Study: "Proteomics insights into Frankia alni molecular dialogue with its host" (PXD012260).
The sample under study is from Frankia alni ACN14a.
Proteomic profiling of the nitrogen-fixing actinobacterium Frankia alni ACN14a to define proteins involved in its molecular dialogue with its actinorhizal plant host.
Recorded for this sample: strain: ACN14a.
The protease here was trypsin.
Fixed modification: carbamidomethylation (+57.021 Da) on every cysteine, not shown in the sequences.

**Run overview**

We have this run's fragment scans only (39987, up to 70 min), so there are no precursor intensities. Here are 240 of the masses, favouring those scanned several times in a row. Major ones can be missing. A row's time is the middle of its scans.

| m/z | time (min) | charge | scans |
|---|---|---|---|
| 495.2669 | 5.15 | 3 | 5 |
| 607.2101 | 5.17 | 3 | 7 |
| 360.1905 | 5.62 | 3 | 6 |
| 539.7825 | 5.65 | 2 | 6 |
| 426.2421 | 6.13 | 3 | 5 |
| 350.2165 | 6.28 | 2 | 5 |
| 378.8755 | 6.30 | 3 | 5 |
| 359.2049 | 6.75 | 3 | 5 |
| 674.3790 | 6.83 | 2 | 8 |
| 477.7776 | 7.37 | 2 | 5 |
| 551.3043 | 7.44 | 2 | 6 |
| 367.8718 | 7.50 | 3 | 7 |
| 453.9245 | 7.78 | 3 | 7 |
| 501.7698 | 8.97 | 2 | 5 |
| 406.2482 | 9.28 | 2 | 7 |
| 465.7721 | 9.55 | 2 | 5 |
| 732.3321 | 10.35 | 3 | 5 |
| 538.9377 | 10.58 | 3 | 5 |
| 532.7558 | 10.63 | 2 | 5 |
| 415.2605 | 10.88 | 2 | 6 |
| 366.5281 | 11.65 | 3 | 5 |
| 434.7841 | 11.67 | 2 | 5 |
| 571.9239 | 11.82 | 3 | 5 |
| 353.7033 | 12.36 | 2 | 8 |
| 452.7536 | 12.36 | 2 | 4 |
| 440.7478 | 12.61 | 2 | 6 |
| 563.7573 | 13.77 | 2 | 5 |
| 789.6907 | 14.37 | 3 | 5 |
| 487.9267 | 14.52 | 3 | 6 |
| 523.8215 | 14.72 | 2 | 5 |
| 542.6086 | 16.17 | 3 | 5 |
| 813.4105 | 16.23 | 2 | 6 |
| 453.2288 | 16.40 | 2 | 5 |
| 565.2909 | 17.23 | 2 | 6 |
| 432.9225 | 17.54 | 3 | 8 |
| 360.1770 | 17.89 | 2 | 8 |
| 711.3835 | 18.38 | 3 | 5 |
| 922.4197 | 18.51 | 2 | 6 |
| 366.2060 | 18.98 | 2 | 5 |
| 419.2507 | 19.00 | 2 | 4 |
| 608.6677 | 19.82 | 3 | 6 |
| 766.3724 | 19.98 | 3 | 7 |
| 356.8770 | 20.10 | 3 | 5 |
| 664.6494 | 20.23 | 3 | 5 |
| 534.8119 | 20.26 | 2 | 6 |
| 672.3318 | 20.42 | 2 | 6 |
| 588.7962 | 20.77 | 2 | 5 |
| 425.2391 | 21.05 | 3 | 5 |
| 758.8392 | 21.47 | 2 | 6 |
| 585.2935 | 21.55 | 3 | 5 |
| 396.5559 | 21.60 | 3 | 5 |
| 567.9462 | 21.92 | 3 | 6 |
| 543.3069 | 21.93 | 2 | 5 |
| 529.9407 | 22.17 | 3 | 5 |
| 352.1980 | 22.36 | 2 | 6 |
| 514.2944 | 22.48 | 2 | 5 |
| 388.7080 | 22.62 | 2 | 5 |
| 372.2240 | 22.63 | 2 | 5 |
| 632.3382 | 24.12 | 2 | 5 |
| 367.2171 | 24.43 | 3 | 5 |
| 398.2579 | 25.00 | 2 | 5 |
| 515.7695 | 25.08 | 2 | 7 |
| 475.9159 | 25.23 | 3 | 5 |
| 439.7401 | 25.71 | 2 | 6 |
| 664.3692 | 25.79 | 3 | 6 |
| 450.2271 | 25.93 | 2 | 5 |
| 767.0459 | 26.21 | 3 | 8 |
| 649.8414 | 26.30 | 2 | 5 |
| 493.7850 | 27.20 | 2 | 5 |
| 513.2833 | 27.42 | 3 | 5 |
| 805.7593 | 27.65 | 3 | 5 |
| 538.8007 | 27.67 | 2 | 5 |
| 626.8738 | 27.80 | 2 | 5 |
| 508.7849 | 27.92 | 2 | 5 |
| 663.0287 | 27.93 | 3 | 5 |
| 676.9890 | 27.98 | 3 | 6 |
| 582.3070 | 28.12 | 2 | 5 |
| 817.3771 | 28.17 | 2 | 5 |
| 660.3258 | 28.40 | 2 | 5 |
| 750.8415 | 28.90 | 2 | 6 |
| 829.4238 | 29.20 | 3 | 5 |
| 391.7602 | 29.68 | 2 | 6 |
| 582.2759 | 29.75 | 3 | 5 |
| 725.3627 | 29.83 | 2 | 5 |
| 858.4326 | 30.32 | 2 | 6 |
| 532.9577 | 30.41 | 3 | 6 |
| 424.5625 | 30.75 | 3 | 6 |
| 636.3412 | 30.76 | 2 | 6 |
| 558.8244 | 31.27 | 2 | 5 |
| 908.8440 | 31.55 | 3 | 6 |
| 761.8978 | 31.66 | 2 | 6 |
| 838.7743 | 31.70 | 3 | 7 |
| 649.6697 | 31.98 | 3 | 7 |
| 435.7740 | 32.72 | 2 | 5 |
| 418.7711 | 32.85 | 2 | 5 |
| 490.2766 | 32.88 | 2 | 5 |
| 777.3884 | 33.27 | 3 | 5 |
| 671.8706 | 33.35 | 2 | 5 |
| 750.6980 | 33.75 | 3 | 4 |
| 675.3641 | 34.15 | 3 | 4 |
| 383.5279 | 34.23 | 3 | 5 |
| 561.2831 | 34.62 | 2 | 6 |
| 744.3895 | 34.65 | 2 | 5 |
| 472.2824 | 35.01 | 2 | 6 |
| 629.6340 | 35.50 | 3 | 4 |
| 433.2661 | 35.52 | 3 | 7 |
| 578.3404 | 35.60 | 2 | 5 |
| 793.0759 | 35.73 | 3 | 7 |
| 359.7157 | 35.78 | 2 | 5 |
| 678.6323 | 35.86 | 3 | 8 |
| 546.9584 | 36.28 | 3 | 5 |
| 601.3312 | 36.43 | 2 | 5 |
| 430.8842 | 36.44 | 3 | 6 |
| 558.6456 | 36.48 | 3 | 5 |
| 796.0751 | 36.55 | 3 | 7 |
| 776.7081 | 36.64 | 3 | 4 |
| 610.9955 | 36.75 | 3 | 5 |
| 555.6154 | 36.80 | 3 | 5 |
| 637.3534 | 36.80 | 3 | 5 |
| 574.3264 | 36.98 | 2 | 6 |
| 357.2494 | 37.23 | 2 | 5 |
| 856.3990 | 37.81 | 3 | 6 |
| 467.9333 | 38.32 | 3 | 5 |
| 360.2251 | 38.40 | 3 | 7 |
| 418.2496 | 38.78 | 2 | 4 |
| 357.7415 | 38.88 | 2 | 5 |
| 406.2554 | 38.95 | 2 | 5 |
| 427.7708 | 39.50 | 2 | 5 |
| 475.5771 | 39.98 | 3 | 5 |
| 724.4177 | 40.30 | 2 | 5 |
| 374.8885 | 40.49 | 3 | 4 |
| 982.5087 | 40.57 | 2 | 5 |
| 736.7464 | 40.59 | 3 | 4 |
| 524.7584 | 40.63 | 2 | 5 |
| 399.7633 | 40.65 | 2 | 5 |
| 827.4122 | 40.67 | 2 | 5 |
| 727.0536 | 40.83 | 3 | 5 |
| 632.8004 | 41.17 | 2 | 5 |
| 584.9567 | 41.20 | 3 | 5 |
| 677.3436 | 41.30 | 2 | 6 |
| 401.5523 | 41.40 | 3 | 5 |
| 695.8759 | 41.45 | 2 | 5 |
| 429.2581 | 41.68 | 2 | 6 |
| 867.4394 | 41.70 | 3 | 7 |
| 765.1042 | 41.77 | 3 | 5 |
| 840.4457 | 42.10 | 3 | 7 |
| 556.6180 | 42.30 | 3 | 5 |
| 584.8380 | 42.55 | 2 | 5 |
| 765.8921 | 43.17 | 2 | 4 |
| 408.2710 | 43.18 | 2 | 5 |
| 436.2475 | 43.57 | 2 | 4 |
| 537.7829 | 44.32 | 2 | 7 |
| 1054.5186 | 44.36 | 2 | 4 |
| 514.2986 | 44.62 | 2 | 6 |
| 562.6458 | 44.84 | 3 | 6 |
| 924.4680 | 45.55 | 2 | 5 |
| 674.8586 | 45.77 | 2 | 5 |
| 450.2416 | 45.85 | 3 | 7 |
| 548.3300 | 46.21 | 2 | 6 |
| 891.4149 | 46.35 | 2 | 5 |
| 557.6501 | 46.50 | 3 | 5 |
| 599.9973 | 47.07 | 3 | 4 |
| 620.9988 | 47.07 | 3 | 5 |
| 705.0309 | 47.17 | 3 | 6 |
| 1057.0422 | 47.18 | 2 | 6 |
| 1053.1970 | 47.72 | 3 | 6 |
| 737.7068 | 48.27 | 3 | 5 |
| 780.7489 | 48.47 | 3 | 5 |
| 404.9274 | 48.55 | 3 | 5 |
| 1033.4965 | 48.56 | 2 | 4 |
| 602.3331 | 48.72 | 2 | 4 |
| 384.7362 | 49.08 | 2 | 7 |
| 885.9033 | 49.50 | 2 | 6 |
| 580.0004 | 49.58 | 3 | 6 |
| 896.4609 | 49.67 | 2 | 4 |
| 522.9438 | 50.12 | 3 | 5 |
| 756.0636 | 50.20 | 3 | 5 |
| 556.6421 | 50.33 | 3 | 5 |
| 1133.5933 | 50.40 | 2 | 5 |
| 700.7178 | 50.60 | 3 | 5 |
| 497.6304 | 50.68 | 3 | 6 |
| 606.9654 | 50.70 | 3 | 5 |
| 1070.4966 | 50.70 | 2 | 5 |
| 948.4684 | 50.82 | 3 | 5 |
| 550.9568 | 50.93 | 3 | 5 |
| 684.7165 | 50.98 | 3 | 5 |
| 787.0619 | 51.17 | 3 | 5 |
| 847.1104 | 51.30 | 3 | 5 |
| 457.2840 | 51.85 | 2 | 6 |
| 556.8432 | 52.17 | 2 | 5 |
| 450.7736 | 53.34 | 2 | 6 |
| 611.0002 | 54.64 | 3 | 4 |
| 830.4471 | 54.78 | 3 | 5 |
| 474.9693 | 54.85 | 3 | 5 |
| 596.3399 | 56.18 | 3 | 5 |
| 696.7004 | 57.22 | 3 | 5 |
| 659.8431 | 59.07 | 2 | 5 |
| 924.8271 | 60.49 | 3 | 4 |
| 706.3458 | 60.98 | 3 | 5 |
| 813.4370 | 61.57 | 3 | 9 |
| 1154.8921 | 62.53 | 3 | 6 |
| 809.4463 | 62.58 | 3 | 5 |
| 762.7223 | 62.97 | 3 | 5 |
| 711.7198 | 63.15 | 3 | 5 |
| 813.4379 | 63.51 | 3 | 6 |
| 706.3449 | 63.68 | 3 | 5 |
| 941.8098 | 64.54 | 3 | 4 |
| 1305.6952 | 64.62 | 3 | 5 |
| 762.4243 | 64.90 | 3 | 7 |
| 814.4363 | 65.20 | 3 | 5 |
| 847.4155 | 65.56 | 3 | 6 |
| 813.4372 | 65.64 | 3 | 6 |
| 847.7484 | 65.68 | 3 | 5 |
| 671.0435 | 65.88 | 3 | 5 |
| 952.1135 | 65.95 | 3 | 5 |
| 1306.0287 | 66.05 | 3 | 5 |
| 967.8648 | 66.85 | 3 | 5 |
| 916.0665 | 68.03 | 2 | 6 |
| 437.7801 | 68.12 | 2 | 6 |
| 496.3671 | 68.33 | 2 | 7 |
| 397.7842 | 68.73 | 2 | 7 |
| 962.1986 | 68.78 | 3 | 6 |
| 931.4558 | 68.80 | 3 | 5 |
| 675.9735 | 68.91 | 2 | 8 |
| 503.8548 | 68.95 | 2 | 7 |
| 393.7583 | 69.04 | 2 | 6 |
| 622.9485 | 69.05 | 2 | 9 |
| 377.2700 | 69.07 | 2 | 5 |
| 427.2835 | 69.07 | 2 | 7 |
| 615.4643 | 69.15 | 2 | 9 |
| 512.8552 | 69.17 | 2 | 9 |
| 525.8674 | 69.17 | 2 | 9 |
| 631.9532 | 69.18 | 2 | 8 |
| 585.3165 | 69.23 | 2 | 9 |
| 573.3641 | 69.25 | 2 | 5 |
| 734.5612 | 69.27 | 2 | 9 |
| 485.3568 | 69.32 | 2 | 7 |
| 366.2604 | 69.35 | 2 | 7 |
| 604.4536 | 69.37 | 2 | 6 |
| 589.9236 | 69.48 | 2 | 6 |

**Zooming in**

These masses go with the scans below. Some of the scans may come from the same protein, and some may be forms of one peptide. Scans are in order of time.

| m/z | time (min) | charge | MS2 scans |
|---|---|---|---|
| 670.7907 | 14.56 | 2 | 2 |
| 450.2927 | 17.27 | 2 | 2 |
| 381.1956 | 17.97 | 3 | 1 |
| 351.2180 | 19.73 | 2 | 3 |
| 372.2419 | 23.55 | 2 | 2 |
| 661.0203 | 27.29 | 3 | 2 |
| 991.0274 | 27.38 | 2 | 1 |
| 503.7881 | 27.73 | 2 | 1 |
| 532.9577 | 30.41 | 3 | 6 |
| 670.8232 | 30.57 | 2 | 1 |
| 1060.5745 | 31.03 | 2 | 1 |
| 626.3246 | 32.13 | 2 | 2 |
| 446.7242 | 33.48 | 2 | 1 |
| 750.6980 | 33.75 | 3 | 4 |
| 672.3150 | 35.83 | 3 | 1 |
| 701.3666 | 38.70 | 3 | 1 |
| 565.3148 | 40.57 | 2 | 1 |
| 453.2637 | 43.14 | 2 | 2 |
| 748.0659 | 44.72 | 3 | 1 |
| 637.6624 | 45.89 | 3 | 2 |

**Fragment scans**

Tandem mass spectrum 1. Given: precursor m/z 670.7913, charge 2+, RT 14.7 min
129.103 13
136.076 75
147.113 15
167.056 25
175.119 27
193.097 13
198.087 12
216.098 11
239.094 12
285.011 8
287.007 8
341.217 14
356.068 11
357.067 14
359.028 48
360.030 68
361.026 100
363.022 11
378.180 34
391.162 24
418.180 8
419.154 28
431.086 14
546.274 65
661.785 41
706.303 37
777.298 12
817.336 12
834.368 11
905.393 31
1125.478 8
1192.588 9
Proposed sequence: QSGYAQCPACAK [high]
Source protein: Band 7 domain-containing protein (FRAAL3150, Q0RL11)
Annotation:
147.113 y1
378.180 y3
546.274 y5
706.303 y6
834.368 y7
905.393 y8
1125.478 y10
216.098 b2
129.103 y1-H2O
817.336 y7-NH3
198.087 b2-H2O
418.180 b4-H2O
419.154 b4-NH3
777.298 b7-H2O
661.785 precursor-H2O++
136.076 immonium Y

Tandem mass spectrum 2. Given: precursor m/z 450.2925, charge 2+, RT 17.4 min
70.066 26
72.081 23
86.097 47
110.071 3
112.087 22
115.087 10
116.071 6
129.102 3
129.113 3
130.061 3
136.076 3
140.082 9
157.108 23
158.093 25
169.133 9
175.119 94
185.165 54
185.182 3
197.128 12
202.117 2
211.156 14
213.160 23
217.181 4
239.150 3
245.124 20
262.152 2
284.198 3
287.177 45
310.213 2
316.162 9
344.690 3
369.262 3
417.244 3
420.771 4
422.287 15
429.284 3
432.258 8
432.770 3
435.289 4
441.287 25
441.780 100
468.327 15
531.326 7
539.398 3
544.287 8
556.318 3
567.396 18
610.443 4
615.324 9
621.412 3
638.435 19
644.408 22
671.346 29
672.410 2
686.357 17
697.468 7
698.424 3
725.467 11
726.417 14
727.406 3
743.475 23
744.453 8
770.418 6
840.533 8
Proposed sequence: RVLVVASR [high]
Source protein: Large ribosomal subunit protein uL4 (rplD, Q0RRS0)
Annotation:
175.119 y1
262.152 y2
432.258 y4
531.326 y5
644.408 y6
743.475 y7
369.262 b3
468.327 b4
567.396 b5
284.198 b5++
638.435 b6
725.467 b7
157.108 y1-H2O
158.093 y1-NH3
245.124 y2-NH3
316.162 y3-NH3
239.150 b2-NH3
621.412 b6-NH3
129.113 a1
610.443 a6
697.468 a7
441.287 precursor-H2O++
441.780 precursor-NH3++
185.165 int VL-CO
213.160 int VL
72.081 immonium V
86.097 immonium L/I
112.087 immonium R-NH3

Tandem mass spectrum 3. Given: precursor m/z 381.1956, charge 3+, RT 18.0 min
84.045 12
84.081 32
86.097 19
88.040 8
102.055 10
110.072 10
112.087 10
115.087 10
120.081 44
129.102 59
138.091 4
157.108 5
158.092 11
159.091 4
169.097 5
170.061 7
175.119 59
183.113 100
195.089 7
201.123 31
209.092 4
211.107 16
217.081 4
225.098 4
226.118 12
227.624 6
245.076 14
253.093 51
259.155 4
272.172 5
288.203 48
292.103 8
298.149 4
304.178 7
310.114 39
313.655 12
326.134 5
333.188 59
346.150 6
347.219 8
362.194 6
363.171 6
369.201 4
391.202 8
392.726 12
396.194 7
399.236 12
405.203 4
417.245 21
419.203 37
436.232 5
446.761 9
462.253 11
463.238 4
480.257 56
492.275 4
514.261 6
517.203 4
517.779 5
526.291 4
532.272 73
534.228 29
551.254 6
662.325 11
Proposed sequence: RFDDKFGTR [high]
Source protein: Band 7 domain-containing protein (FRAAL3150, Q0RL11)
Annotation:
175.119 y1
333.188 y3
480.257 y4
362.194 y6++
304.178 b2
419.203 b3
534.228 b4
662.325 b5
405.203 b6++
157.108 y1-H2O
158.092 y1-NH3
517.203 b4-NH3
396.194 b6-H2O++
84.081 immonium K-NH3
88.040 immonium D
112.087 immonium R-NH3
120.081 immonium F

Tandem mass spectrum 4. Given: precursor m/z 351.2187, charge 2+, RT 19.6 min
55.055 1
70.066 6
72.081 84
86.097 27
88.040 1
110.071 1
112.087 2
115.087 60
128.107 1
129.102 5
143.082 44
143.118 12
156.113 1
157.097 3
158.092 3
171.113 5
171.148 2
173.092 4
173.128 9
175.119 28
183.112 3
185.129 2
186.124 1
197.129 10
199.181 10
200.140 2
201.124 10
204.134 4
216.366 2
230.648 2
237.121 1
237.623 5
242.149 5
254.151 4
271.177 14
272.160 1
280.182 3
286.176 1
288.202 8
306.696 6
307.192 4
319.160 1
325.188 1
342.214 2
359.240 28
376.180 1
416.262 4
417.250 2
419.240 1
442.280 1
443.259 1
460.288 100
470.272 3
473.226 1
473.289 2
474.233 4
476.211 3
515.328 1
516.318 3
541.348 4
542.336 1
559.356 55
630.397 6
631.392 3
Proposed sequence: AAVTALR [high]
Source protein: Large ribosomal subunit protein uL4 (rplD, Q0RRS0)
Annotation:
175.119 y1
288.202 y2
359.240 y3
460.288 y4
230.648 y4++
559.356 y5
280.182 y5++
630.397 y6
143.082 b2
242.149 b3
158.092 y1-NH3
271.177 y2-NH3
442.280 y4-H2O
443.259 y4-NH3
541.348 y5-H2O
306.696 y6-H2O++
325.188 b4-H2O
115.087 a2
342.214 precursor-H2O++
143.118 int AV-CO
171.113 int AV
173.092 int TA
173.128 int VT-CO
183.112 int VT-H2O
185.129 int AL
201.124 int VT
254.151 int AVT-H2O
272.160 int AVT
286.176 int TAL
72.081 immonium V
86.097 immonium L/I
112.087 immonium R-NH3

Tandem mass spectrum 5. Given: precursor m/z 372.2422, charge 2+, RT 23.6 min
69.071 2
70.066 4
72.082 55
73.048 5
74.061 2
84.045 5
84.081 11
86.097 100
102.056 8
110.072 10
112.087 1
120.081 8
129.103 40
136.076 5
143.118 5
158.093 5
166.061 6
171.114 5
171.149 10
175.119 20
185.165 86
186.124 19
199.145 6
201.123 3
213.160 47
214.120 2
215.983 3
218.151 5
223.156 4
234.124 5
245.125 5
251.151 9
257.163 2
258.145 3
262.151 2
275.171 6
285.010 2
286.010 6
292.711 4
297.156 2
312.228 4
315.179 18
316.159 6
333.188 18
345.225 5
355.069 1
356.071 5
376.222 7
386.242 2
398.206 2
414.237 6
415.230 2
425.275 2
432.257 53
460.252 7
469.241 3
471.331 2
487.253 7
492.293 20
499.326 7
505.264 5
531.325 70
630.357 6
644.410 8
Relative to scan 2, this peptide measures about 156.10 Da lighter. Recurring here: scan 2's y1, y2, y4, y5 and y6. Moved by the same mass: that scan's b3 to 213.160 (b2 here), b4 to 312.228 (b3 here).
Proposed sequence: VLVVASR [high]
Source protein: Large ribosomal subunit protein uL4 (rplD, Q0RRS0)
Annotation:
175.119 y1
262.151 y2
333.188 y3
432.257 y4
531.325 y5
644.410 y6
213.160 b2
312.228 b3
158.093 y1-NH3
245.125 y2-NH3
315.179 y3-H2O
316.159 y3-NH3
415.230 y4-NH3
257.163 y5-H2O++
185.165 a2
143.118 int VA-CO
171.114 int VA
171.149 int VV-CO
199.145 int VV
258.145 int VAS
72.082 immonium V
86.097 immonium L/I
112.087 immonium R-NH3
Looks chimeric with: LKVTGIETGKA/3 at m/z 372.89, with y2 218.151, y3 275.171, y4 376.222, b5 499.326, y5 505.264

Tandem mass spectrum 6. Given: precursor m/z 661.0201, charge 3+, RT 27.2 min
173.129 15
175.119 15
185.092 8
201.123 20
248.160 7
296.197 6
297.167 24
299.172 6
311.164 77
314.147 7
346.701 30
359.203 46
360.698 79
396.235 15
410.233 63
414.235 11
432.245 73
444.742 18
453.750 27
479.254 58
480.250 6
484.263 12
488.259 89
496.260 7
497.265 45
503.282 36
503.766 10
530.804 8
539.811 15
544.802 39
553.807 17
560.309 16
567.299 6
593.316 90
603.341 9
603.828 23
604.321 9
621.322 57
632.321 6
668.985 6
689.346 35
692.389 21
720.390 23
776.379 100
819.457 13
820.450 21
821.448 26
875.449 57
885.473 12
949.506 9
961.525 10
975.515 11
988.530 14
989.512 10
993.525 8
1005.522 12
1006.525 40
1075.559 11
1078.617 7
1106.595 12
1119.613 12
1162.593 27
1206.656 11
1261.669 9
Proposed sequence: NNRVHVVSSLVSGEAPSTK [high]
Source protein: Large ribosomal subunit protein uL4 (rplD, Q0RRS0)
Annotation:
248.160 y2
432.245 y4
503.282 y5
632.321 y6
689.346 y7
776.379 y8
875.449 y9
988.530 y10
1075.559 y11
1162.593 y12
1261.669 y13
484.263 b4
621.322 b5
311.164 b5++
720.390 b6
360.698 b6++
819.457 b7
410.233 b7++
453.750 b8++
993.525 b9
497.265 b9++
553.807 b10++
603.341 b11++
414.235 y4-H2O
444.742 b8-H2O++
975.515 b9-H2O
488.259 b9-H2O++
544.802 b10-H2O++
185.092 int PS
Looks chimeric with: ISLGQQVPHPSR/2 at m/z 659.87, with y1 175.119, b2 201.123, y3 359.203, y4 496.260, y5 593.316, y9 1005.522

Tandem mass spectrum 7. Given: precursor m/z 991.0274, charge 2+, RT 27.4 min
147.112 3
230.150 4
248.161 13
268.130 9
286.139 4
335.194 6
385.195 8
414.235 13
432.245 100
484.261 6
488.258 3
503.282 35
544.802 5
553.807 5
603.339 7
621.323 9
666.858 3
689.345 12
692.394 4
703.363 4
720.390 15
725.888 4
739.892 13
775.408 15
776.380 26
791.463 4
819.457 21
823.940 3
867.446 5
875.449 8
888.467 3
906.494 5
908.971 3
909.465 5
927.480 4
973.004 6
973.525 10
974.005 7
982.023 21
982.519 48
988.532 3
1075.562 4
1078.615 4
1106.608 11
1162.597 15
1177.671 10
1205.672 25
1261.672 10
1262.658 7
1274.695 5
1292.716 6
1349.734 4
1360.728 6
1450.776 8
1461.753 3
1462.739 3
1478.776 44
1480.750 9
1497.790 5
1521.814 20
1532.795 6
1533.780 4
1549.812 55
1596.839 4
The same neutral mass as scan 6, in a different charge state and at about the same time. The peaks in common include scan 6's y5, y7, y8, y9, y10, y11, y12 and y13.
Proposed sequence: NNRVHVVSSLVSGEAPSTK [high]
Source protein: Large ribosomal subunit protein uL4 (rplD, Q0RRS0)
Annotation:
147.112 y1
248.161 y2
335.194 y3
432.245 y4
503.282 y5
689.345 y7
776.380 y8
875.449 y9
988.532 y10
1075.562 y11
1162.597 y12
1261.672 y13
1360.728 y14
1497.790 y15
1596.839 y16
385.195 b3
484.261 b4
621.323 b5
720.390 b6
819.457 b7
906.494 b8
1106.608 b10
553.807 b10++
1205.672 b11
603.339 b11++
1292.716 b12
1349.734 b13
1478.776 b14
739.892 b14++
1549.812 b15
775.408 b15++
823.940 b16++
867.446 b17++
230.150 y2-H2O
414.235 y4-H2O
1480.750 y15-NH3
703.363 b6-NH3
888.467 b8-H2O
488.258 b9-H2O++
544.802 b10-H2O++
1274.695 b12-H2O
666.858 b13-NH3++
1461.753 b14-NH3
1532.795 b15-NH3
908.971 b18-H2O++
909.465 b18-NH3++
692.394 a6
791.463 a7
1078.615 a10
1450.776 a14
1521.814 a15
982.023 precursor-H2O++
982.519 precursor-NH3++
268.130 int PST-H2O
286.139 int PST

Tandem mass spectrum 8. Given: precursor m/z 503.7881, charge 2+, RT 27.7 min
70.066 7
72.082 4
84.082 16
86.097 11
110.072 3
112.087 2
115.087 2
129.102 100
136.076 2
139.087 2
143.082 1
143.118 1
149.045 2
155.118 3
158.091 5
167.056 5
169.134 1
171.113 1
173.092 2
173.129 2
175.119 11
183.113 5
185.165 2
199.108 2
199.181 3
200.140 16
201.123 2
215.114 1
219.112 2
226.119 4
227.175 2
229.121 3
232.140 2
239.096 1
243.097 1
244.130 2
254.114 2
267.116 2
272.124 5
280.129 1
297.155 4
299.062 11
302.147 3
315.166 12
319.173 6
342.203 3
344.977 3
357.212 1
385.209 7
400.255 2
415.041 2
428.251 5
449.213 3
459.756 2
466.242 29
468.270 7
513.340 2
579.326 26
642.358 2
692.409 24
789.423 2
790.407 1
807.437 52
Proposed sequence: AKDLIFSGR [high]
Source protein: enoyl-CoA hydratase (echA, Q0RDG2)
Annotation:
175.119 y1
232.140 y2
319.173 y3
466.242 y4
579.326 y5
692.409 y6
807.437 y7
468.270 y8++
200.140 b2
315.166 b3
428.251 b4
158.091 y1-NH3
215.114 y2-NH3
302.147 y3-NH3
449.213 y4-NH3
789.423 y7-H2O
790.407 y7-NH3
459.756 y8-NH3++
183.113 b2-NH3
297.155 b3-H2O
400.255 a4
199.181 int LI-CO
227.175 int LI
244.130 int KD
342.203 int DLI
357.212 int KDL
84.082 immonium K-NH3
86.097 immonium L/I
112.087 immonium R-NH3

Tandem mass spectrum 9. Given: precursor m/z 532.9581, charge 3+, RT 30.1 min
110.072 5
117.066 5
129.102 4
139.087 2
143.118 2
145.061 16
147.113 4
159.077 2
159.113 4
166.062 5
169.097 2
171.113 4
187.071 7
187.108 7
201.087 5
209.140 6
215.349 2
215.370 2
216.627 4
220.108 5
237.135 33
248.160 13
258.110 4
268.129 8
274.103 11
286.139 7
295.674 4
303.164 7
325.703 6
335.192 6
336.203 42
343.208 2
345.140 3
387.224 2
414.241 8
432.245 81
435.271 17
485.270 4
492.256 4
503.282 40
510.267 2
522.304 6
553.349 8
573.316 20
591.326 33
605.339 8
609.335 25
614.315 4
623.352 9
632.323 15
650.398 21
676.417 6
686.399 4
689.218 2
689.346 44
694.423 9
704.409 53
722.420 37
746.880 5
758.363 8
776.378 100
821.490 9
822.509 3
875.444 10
Against scan 6, this peptide measures about 384.19 Da lighter. The peaks in common include that scan's y2, y4, y5, y6, y7, y8 and y9. Shifted by that mass: that scan's b5 to 237.135 (b2 here), b6 to 336.203 (b3 here), b7 to 435.271 (b4 here), b9 to 609.335 (b6 here).
Proposed sequence: VHVVSSLVSGEAPSTK [high]
Source protein: Large ribosomal subunit protein uL4 (rplD, Q0RRS0)
Annotation:
147.113 y1
248.160 y2
335.192 y3
432.245 y4
216.627 y4++
503.282 y5
632.323 y6
689.346 y7
776.378 y8
875.444 y9
237.135 b2
336.203 b3
435.271 b4
522.304 b5
609.335 b6
722.420 b7
821.490 b8
129.102 y1-H2O
485.270 y5-H2O
614.315 y6-H2O
758.363 y8-H2O
591.326 b6-H2O
704.409 b7-H2O
209.140 a2
694.423 a7
117.066 int SG-CO
145.061 int SG
159.077 int GE-CO
159.113 int VS-CO
169.097 int AP
187.071 int GE
187.108 int VS
201.087 int EA
258.110 int GEA
268.129 int PST-H2O
274.103 int SGE
286.139 int PST
345.140 int SGEA
387.224 int VSSL
110.072 immonium H

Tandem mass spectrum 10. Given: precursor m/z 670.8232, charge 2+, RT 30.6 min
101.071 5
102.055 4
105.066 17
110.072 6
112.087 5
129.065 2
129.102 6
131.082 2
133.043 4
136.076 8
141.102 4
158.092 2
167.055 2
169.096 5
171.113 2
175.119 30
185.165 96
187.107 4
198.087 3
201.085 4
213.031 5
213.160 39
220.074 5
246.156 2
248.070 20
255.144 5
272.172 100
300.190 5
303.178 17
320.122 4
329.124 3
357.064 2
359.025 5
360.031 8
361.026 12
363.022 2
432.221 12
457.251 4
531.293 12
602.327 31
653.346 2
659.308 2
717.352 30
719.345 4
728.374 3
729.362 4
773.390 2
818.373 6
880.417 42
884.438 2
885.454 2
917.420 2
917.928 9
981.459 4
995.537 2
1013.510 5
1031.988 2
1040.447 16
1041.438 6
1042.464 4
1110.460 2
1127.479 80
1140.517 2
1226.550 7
Proposed sequence: IVSCYDAVEGAR via the M+1 peak [high]
Source protein: Ribosomal RNA small subunit methyltransferase I (rsmI, Q0RCB5)
Annotation:
175.119 y1
246.156 y2
303.178 y3
432.221 y4
531.293 y5
602.327 y6
717.352 y7
880.417 y8
1040.447 y9
1127.479 y10
1226.550 y11
213.160 b2
300.190 b3
158.092 y1-NH3
1110.460 y10-NH3
185.165 a2
101.071 int GA-CO
129.065 int GA
169.096 int VS-H2O
171.113 int AV
187.107 int VS
220.074 int SC-CO
248.070 int SC
102.055 immonium E
112.087 immonium R-NH3
133.043 immonium C(cam)
136.076 immonium Y

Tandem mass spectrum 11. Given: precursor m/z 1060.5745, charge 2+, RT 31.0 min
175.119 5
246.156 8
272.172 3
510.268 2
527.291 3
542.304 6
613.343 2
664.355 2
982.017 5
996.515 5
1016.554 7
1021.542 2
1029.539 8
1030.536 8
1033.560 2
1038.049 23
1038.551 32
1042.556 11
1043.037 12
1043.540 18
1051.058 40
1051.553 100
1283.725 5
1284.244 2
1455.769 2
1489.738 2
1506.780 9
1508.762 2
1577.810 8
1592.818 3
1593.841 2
Proposed sequence: QGSLRAPQFTGGGVVHGPTPR via the M+1 peak [fairly high]
Source protein: Large ribosomal subunit protein uL4 (rplD, Q0RRS0)
Annotation:
175.119 y1
272.172 y2
527.291 y5
664.355 y6
1033.560 y11
1506.780 y15
1577.810 y16
542.304 b5
613.343 b6
1455.769 b15
1592.818 b16
510.268 y5-NH3
1489.738 y15-NH3
1051.058 precursor-H2O++
1051.553 precursor-NH3++

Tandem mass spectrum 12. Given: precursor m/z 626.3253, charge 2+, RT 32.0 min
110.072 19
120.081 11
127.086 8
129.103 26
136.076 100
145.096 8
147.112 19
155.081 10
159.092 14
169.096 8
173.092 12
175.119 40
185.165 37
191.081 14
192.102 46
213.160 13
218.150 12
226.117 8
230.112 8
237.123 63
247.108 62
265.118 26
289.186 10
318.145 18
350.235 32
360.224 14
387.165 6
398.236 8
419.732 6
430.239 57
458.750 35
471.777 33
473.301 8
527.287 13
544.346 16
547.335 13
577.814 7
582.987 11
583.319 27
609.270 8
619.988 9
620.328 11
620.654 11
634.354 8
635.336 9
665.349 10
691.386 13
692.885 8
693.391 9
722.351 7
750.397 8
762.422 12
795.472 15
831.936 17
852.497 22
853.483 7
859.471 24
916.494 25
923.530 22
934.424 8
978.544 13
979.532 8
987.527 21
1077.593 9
Proposed sequence: YTAGPAM[Oxidation]ALAAAK [high]
Source protein: enoyl-CoA hydratase (echA, Q0RDG2)
Annotation:
147.112 y1
218.150 y2
289.186 y3
360.224 y4
544.346 y6
691.386 y7
762.422 y8
859.471 y9
430.239 y9++
916.494 y10
458.750 y10++
987.527 y11
265.118 b2
129.103 y1-H2O
795.472 y9-CH4SO
852.497 y10-CH4SO
923.530 y11-CH4SO
247.108 b2-H2O
318.145 b3-H2O
237.123 a2
127.086 int GP-CO
145.096 int TA-CO
155.081 int GP
169.096 int PA
173.092 int TA
226.117 int AGP
230.112 int TAG
136.076 immonium Y

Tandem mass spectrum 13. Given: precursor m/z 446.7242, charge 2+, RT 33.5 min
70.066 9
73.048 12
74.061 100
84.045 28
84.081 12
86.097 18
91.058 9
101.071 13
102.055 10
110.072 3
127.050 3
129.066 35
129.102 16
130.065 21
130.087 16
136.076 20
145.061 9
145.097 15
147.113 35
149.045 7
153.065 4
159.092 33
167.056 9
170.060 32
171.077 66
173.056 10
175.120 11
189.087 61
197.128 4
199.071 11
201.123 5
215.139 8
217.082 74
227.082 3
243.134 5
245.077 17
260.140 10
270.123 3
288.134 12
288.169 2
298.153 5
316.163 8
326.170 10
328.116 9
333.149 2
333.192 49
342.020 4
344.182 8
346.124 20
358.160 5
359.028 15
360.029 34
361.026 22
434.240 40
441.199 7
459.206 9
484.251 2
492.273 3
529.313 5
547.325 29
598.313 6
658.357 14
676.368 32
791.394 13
Proposed sequence: TDELTWK [high]
Source protein: Large ribosomal subunit protein uL4 (rplD, Q0RRS0)
Annotation:
147.113 y1
333.192 y2
434.240 y3
547.325 y4
676.368 y5
791.394 y6
217.082 b2
346.124 b3
459.206 b4
129.102 y1-H2O
130.087 y1-NH3
316.163 y2-NH3
529.313 y4-H2O
658.357 y5-H2O
199.071 b2-H2O
328.116 b3-H2O
441.199 b4-H2O
74.061 a1
189.087 a2
197.128 int LT-H2O
215.139 int LT
243.134 int EL
245.077 int DE
260.140 int TW-CO
270.123 int TW-H2O
288.134 int TW
326.170 int ELT-H2O
344.182 int ELT
358.160 int DEL
84.045 immonium E-H2O
84.081 immonium K-NH3
86.097 immonium L/I
102.055 immonium E
159.092 immonium W

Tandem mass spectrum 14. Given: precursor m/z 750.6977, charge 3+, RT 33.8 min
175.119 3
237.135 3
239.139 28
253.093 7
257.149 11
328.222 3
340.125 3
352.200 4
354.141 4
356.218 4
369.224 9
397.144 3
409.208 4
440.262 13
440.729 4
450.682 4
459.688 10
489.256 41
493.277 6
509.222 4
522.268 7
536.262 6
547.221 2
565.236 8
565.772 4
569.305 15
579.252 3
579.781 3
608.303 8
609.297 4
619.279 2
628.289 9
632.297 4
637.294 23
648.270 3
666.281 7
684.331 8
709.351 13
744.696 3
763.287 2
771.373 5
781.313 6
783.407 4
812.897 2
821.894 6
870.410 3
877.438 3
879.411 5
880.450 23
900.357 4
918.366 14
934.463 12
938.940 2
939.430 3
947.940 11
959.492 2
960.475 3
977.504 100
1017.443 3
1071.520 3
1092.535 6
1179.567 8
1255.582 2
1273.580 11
Proposed sequence: [Acetyl]-TLVHDTPAGHSDPPVDEAPPR [high]
Source protein: Cytochrome c oxidase subunit 1 (ctaD, Q0RI82)
Annotation:
175.119 y1
369.224 y3
440.262 y4
569.305 y5
684.331 y6
783.407 y7
880.450 y8
440.729 y8++
977.504 y9
489.256 y9++
1092.535 y10
1179.567 y11
771.373 y15++
821.894 y16++
879.411 y17++
947.940 y18++
632.297 y18+++
257.149 b2
356.218 b3
493.277 b4
608.303 b5
709.351 b6
877.438 b8
934.463 b9
1071.520 b10
536.262 b10++
579.781 b11++
1273.580 b12
637.294 b12++
352.200 y3-NH3
959.492 y9-H2O
960.475 y9-NH3
812.897 y16-H2O++
870.410 y17-H2O++
938.940 y18-H2O++
939.430 y18-NH3++
239.139 b2-H2O
628.289 b12-H2O++
328.222 a3
744.696 precursor-H2O+++
237.135 int VH
253.093 int HD
340.125 int HSD
354.141 int HDT
397.144 int GHSD
409.208 int DPPV
565.236 int PAGHSD

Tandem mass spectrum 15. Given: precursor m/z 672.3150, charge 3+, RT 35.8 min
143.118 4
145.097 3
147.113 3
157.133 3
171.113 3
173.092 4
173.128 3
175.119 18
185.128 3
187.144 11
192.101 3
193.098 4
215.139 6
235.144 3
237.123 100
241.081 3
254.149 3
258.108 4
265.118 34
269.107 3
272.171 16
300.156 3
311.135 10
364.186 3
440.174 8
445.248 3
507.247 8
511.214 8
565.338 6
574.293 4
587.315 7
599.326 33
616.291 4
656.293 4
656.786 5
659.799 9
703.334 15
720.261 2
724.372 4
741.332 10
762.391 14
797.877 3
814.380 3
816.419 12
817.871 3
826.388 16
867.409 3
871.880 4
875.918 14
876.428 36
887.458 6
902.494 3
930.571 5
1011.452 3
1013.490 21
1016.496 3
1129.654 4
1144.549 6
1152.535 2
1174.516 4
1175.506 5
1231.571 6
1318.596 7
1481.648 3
Proposed sequence: TYVGLYSSMHNYPAQQR [fairly high]
Source protein: Band 7 domain-containing protein (FRAAL3150, Q0RL11)
Annotation:
175.119 y1
599.326 y5
762.391 y6
876.428 y7
1013.490 y8
507.247 y8++
1144.549 y9
1231.571 y10
616.291 y10++
1318.596 y11
659.799 y11++
1481.648 y12
741.332 y12++
797.877 y13++
826.388 y14++
875.918 y15++
265.118 b2
364.186 b3
817.871 y14-NH3++
867.409 y15-NH3++
237.123 a2
143.118 int GL-CO
171.113 int GL
269.107 int MH

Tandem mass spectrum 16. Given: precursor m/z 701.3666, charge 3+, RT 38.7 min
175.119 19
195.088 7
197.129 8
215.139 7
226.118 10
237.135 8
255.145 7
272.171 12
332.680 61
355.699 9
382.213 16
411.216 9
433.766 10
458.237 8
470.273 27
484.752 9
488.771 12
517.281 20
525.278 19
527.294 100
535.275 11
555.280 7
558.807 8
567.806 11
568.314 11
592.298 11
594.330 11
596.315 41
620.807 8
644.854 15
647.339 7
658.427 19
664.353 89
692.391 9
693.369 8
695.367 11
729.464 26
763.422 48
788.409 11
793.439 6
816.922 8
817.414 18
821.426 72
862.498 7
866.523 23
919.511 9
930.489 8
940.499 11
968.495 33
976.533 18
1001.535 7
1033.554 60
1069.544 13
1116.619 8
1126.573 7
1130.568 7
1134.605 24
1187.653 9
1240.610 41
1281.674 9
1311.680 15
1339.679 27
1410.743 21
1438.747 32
Proposed sequence: [Gln->pyro-Glu]-QGSLRAPQFTGGGVVHGPTPR [high]
Source protein: Large ribosomal subunit protein uL4 (rplD, Q0RRS0)
Annotation:
175.119 y1
272.171 y2
470.273 y4
527.294 y5
664.353 y6
332.680 y6++
763.422 y7
382.213 y7++
862.498 y8
919.511 y9
976.533 y10
488.771 y10++
1033.554 y11
517.281 y11++
1134.605 y12
567.806 y12++
1281.674 y13
525.278 b5
596.315 b6
693.369 b7
821.426 b8
411.216 b8++
968.495 b9
484.752 b9++
1069.544 b10
535.275 b10++
1126.573 b11
592.298 b12++
1240.610 b13
620.807 b13++
1339.679 b14
1438.747 b15
788.409 b16++
816.922 b17++
255.145 y2-NH3
940.499 a9
1311.680 a14
1410.743 a15
695.367 precursor-H2O+++
195.088 int HG
226.118 int PQ
237.135 int VH
Looks chimeric with: ITASYHAGVLTLR/2 at m/z 701.40, with b2 215.139, y6 658.427, y7 729.464, y8 866.523, y10 1116.619, y11 1187.653

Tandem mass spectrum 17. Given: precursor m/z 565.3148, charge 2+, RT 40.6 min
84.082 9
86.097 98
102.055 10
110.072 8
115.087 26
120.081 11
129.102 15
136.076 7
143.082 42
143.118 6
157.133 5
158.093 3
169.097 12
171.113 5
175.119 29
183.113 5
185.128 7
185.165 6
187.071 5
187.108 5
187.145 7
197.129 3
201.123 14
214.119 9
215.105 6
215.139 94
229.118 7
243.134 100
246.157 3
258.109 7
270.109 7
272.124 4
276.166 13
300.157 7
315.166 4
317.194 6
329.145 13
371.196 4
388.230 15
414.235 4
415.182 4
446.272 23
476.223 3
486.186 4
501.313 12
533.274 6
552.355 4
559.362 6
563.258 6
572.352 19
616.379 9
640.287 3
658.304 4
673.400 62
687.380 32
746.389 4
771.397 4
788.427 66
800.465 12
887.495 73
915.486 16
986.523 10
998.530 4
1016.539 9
Proposed sequence: LEVDGGIGTIR [high]
Source protein: enoyl-CoA hydratase (echA, Q0RDG2)
Annotation:
175.119 y1
446.272 y4
559.362 y5
616.379 y6
673.400 y7
788.427 y8
887.495 y9
1016.539 y10
243.134 b2
158.093 y1-NH3
771.397 y8-NH3
998.530 y10-H2O
215.139 a2
143.118 int GI-CO
171.113 int GI
201.123 int EV-CO
229.118 int EV
272.124 int VDG
86.097 immonium L/I
102.055 immonium E
Looks chimeric with: AAADLDALAAAR/2 at m/z 564.80, with b2 143.082, b3 214.119, y2 246.157, y3 317.194, b4 329.145, y4 388.230, y5 501.313, y6 572.352, y7 687.380, y8 800.465, y9 915.486, y10 986.523

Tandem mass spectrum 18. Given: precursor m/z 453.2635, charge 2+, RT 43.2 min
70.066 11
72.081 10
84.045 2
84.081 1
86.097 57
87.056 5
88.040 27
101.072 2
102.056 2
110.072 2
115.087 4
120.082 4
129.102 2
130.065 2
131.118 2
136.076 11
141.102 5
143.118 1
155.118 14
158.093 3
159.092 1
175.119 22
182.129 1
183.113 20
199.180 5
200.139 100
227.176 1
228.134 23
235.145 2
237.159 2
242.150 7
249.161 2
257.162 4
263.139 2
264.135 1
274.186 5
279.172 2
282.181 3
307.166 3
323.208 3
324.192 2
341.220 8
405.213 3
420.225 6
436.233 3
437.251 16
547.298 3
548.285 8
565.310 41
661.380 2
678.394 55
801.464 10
Proposed sequence: NLLQYVR [high]
Source protein: Cytochrome c oxidase subunit 1 (ctaD, Q0RI82)
Annotation:
175.119 y1
274.186 y2
437.251 y3
565.310 y4
678.394 y5
228.134 b2
341.220 b3
158.093 y1-NH3
257.162 y2-NH3
420.225 y3-NH3
547.298 y4-H2O
548.285 y4-NH3
323.208 b3-H2O
324.192 b3-NH3
87.056 a1
200.139 a2
199.180 int LL-CO
227.176 int LL
235.145 int YV-CO
242.150 int LQ
263.139 int YV
405.213 int LQY
72.081 immonium V
84.045 immonium Q-NH3
86.097 immonium L/I
101.072 immonium Q
136.076 immonium Y

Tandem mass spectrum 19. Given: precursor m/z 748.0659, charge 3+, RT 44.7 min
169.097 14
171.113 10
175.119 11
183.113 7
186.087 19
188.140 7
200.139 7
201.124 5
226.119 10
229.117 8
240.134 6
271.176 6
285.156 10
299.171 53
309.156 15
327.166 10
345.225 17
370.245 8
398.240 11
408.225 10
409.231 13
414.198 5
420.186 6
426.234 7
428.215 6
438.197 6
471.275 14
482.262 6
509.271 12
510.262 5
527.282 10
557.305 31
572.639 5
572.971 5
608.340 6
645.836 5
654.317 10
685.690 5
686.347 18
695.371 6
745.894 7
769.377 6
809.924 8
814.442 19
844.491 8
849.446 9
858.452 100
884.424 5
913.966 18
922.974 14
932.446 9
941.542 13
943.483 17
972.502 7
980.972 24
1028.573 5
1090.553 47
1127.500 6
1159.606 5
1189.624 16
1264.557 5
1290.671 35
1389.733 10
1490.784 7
Proposed sequence: unknown

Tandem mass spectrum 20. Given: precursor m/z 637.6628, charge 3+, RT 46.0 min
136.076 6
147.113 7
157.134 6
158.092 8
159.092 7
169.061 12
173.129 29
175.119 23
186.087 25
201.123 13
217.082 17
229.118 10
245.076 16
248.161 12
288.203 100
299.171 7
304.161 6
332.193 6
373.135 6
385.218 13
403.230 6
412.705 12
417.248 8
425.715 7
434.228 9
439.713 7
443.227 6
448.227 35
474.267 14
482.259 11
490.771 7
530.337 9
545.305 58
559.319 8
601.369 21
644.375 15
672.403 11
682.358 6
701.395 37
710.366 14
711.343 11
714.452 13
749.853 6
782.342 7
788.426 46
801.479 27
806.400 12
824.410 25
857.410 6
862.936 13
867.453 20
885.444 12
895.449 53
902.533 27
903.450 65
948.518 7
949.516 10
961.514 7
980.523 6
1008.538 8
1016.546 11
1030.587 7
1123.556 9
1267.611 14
Proposed sequence: LDRPPMNALDSGVAADLR [high]
Source protein: enoyl-CoA hydratase (echA, Q0RDG2)
Annotation:
175.119 y1
288.203 y2
403.230 y3
474.267 y4
545.305 y5
644.375 y6
701.395 y7
788.426 y8
903.450 y9
1016.546 y10
229.118 b2
385.218 b3
710.366 b6
824.410 b7
412.705 b7++
895.449 b8
448.227 b8++
1008.538 b9
1123.556 b10
1267.611 b12
158.092 y1-NH3
885.444 y9-H2O
443.227 y9-H2O++
806.400 b7-H2O
439.713 b8-NH3++
201.123 a2
867.453 a8
186.087 int NA
299.171 int NAL

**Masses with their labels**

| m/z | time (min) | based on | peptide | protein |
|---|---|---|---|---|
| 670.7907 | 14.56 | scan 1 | QSGYAQCPACAK | Band 7 domain-containing protein (Q0RL11) |
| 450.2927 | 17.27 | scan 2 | RVLVVASR | rplD |
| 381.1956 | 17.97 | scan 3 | RFDDKFGTR | Band 7 domain-containing protein (Q0RL11) |
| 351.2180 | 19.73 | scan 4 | AAVTALR | rplD |
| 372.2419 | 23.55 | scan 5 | VLVVASR | rplD |
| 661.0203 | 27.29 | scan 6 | NNRVHVVSSLVSGEAPSTK | rplD |
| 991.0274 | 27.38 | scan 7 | NNRVHVVSSLVSGEAPSTK | rplD |
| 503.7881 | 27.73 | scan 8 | AKDLIFSGR | echA |
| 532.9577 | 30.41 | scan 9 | VHVVSSLVSGEAPSTK | rplD |
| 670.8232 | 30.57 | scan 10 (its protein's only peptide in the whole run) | IVSCYDAVEGAR via the M+1 peak | rsmI (rests on one peptide) |
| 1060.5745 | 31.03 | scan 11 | QGSLRAPQFTGGGVVHGPTPR via the M+1 peak | rplD |
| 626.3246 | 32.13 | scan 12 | YTAGPAM[Oxidation]ALAAAK | echA |
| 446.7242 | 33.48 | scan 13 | TDELTWK | rplD |
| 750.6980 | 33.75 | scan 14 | [Acetyl]-TLVHDTPAGHSDPPVDEAPPR | ctaD |
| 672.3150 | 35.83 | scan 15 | TYVGLYSSMHNYPAQQR | Band 7 domain-containing protein (Q0RL11) |
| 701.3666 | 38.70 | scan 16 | [Gln->pyro-Glu]-QGSLRAPQFTGGGVVHGPTPR | rplD |
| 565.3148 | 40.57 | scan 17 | LEVDGGIGTIR | echA |
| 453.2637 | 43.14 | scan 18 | NLLQYVR | ctaD |
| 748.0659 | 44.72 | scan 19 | unknown | - |
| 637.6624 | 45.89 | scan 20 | LDRPPMNALDSGVAADLR | echA |

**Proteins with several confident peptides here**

- Scans 1, 3 and 15: 3 peptides of Band 7 domain-containing protein (FRAAL3150, Q0RL11). These scans cover residues 42-58, 106-114 and 268-279 of its 305 residues.
- Scans 2, 4, 5, 6, 7, 9, 11, 13 and 16: 7 peptides of Large ribosomal subunit protein uL4 (rplD, Q0RRS0). These scans cover residues 89-109, 134-159 and 166-180 of its 236 residues.
- Scans 8, 12, 17 and 20: 4 peptides of enoyl-CoA hydratase (echA, Q0RDG2). These scans cover residues 6-34, 154-162 and 195-207 of its 258 residues.
- Scans 14 and 18: 2 peptides of Cytochrome c oxidase subunit 1 (ctaD, Q0RI82). These scans cover residues 2-22 and 26-32 of its 572 residues.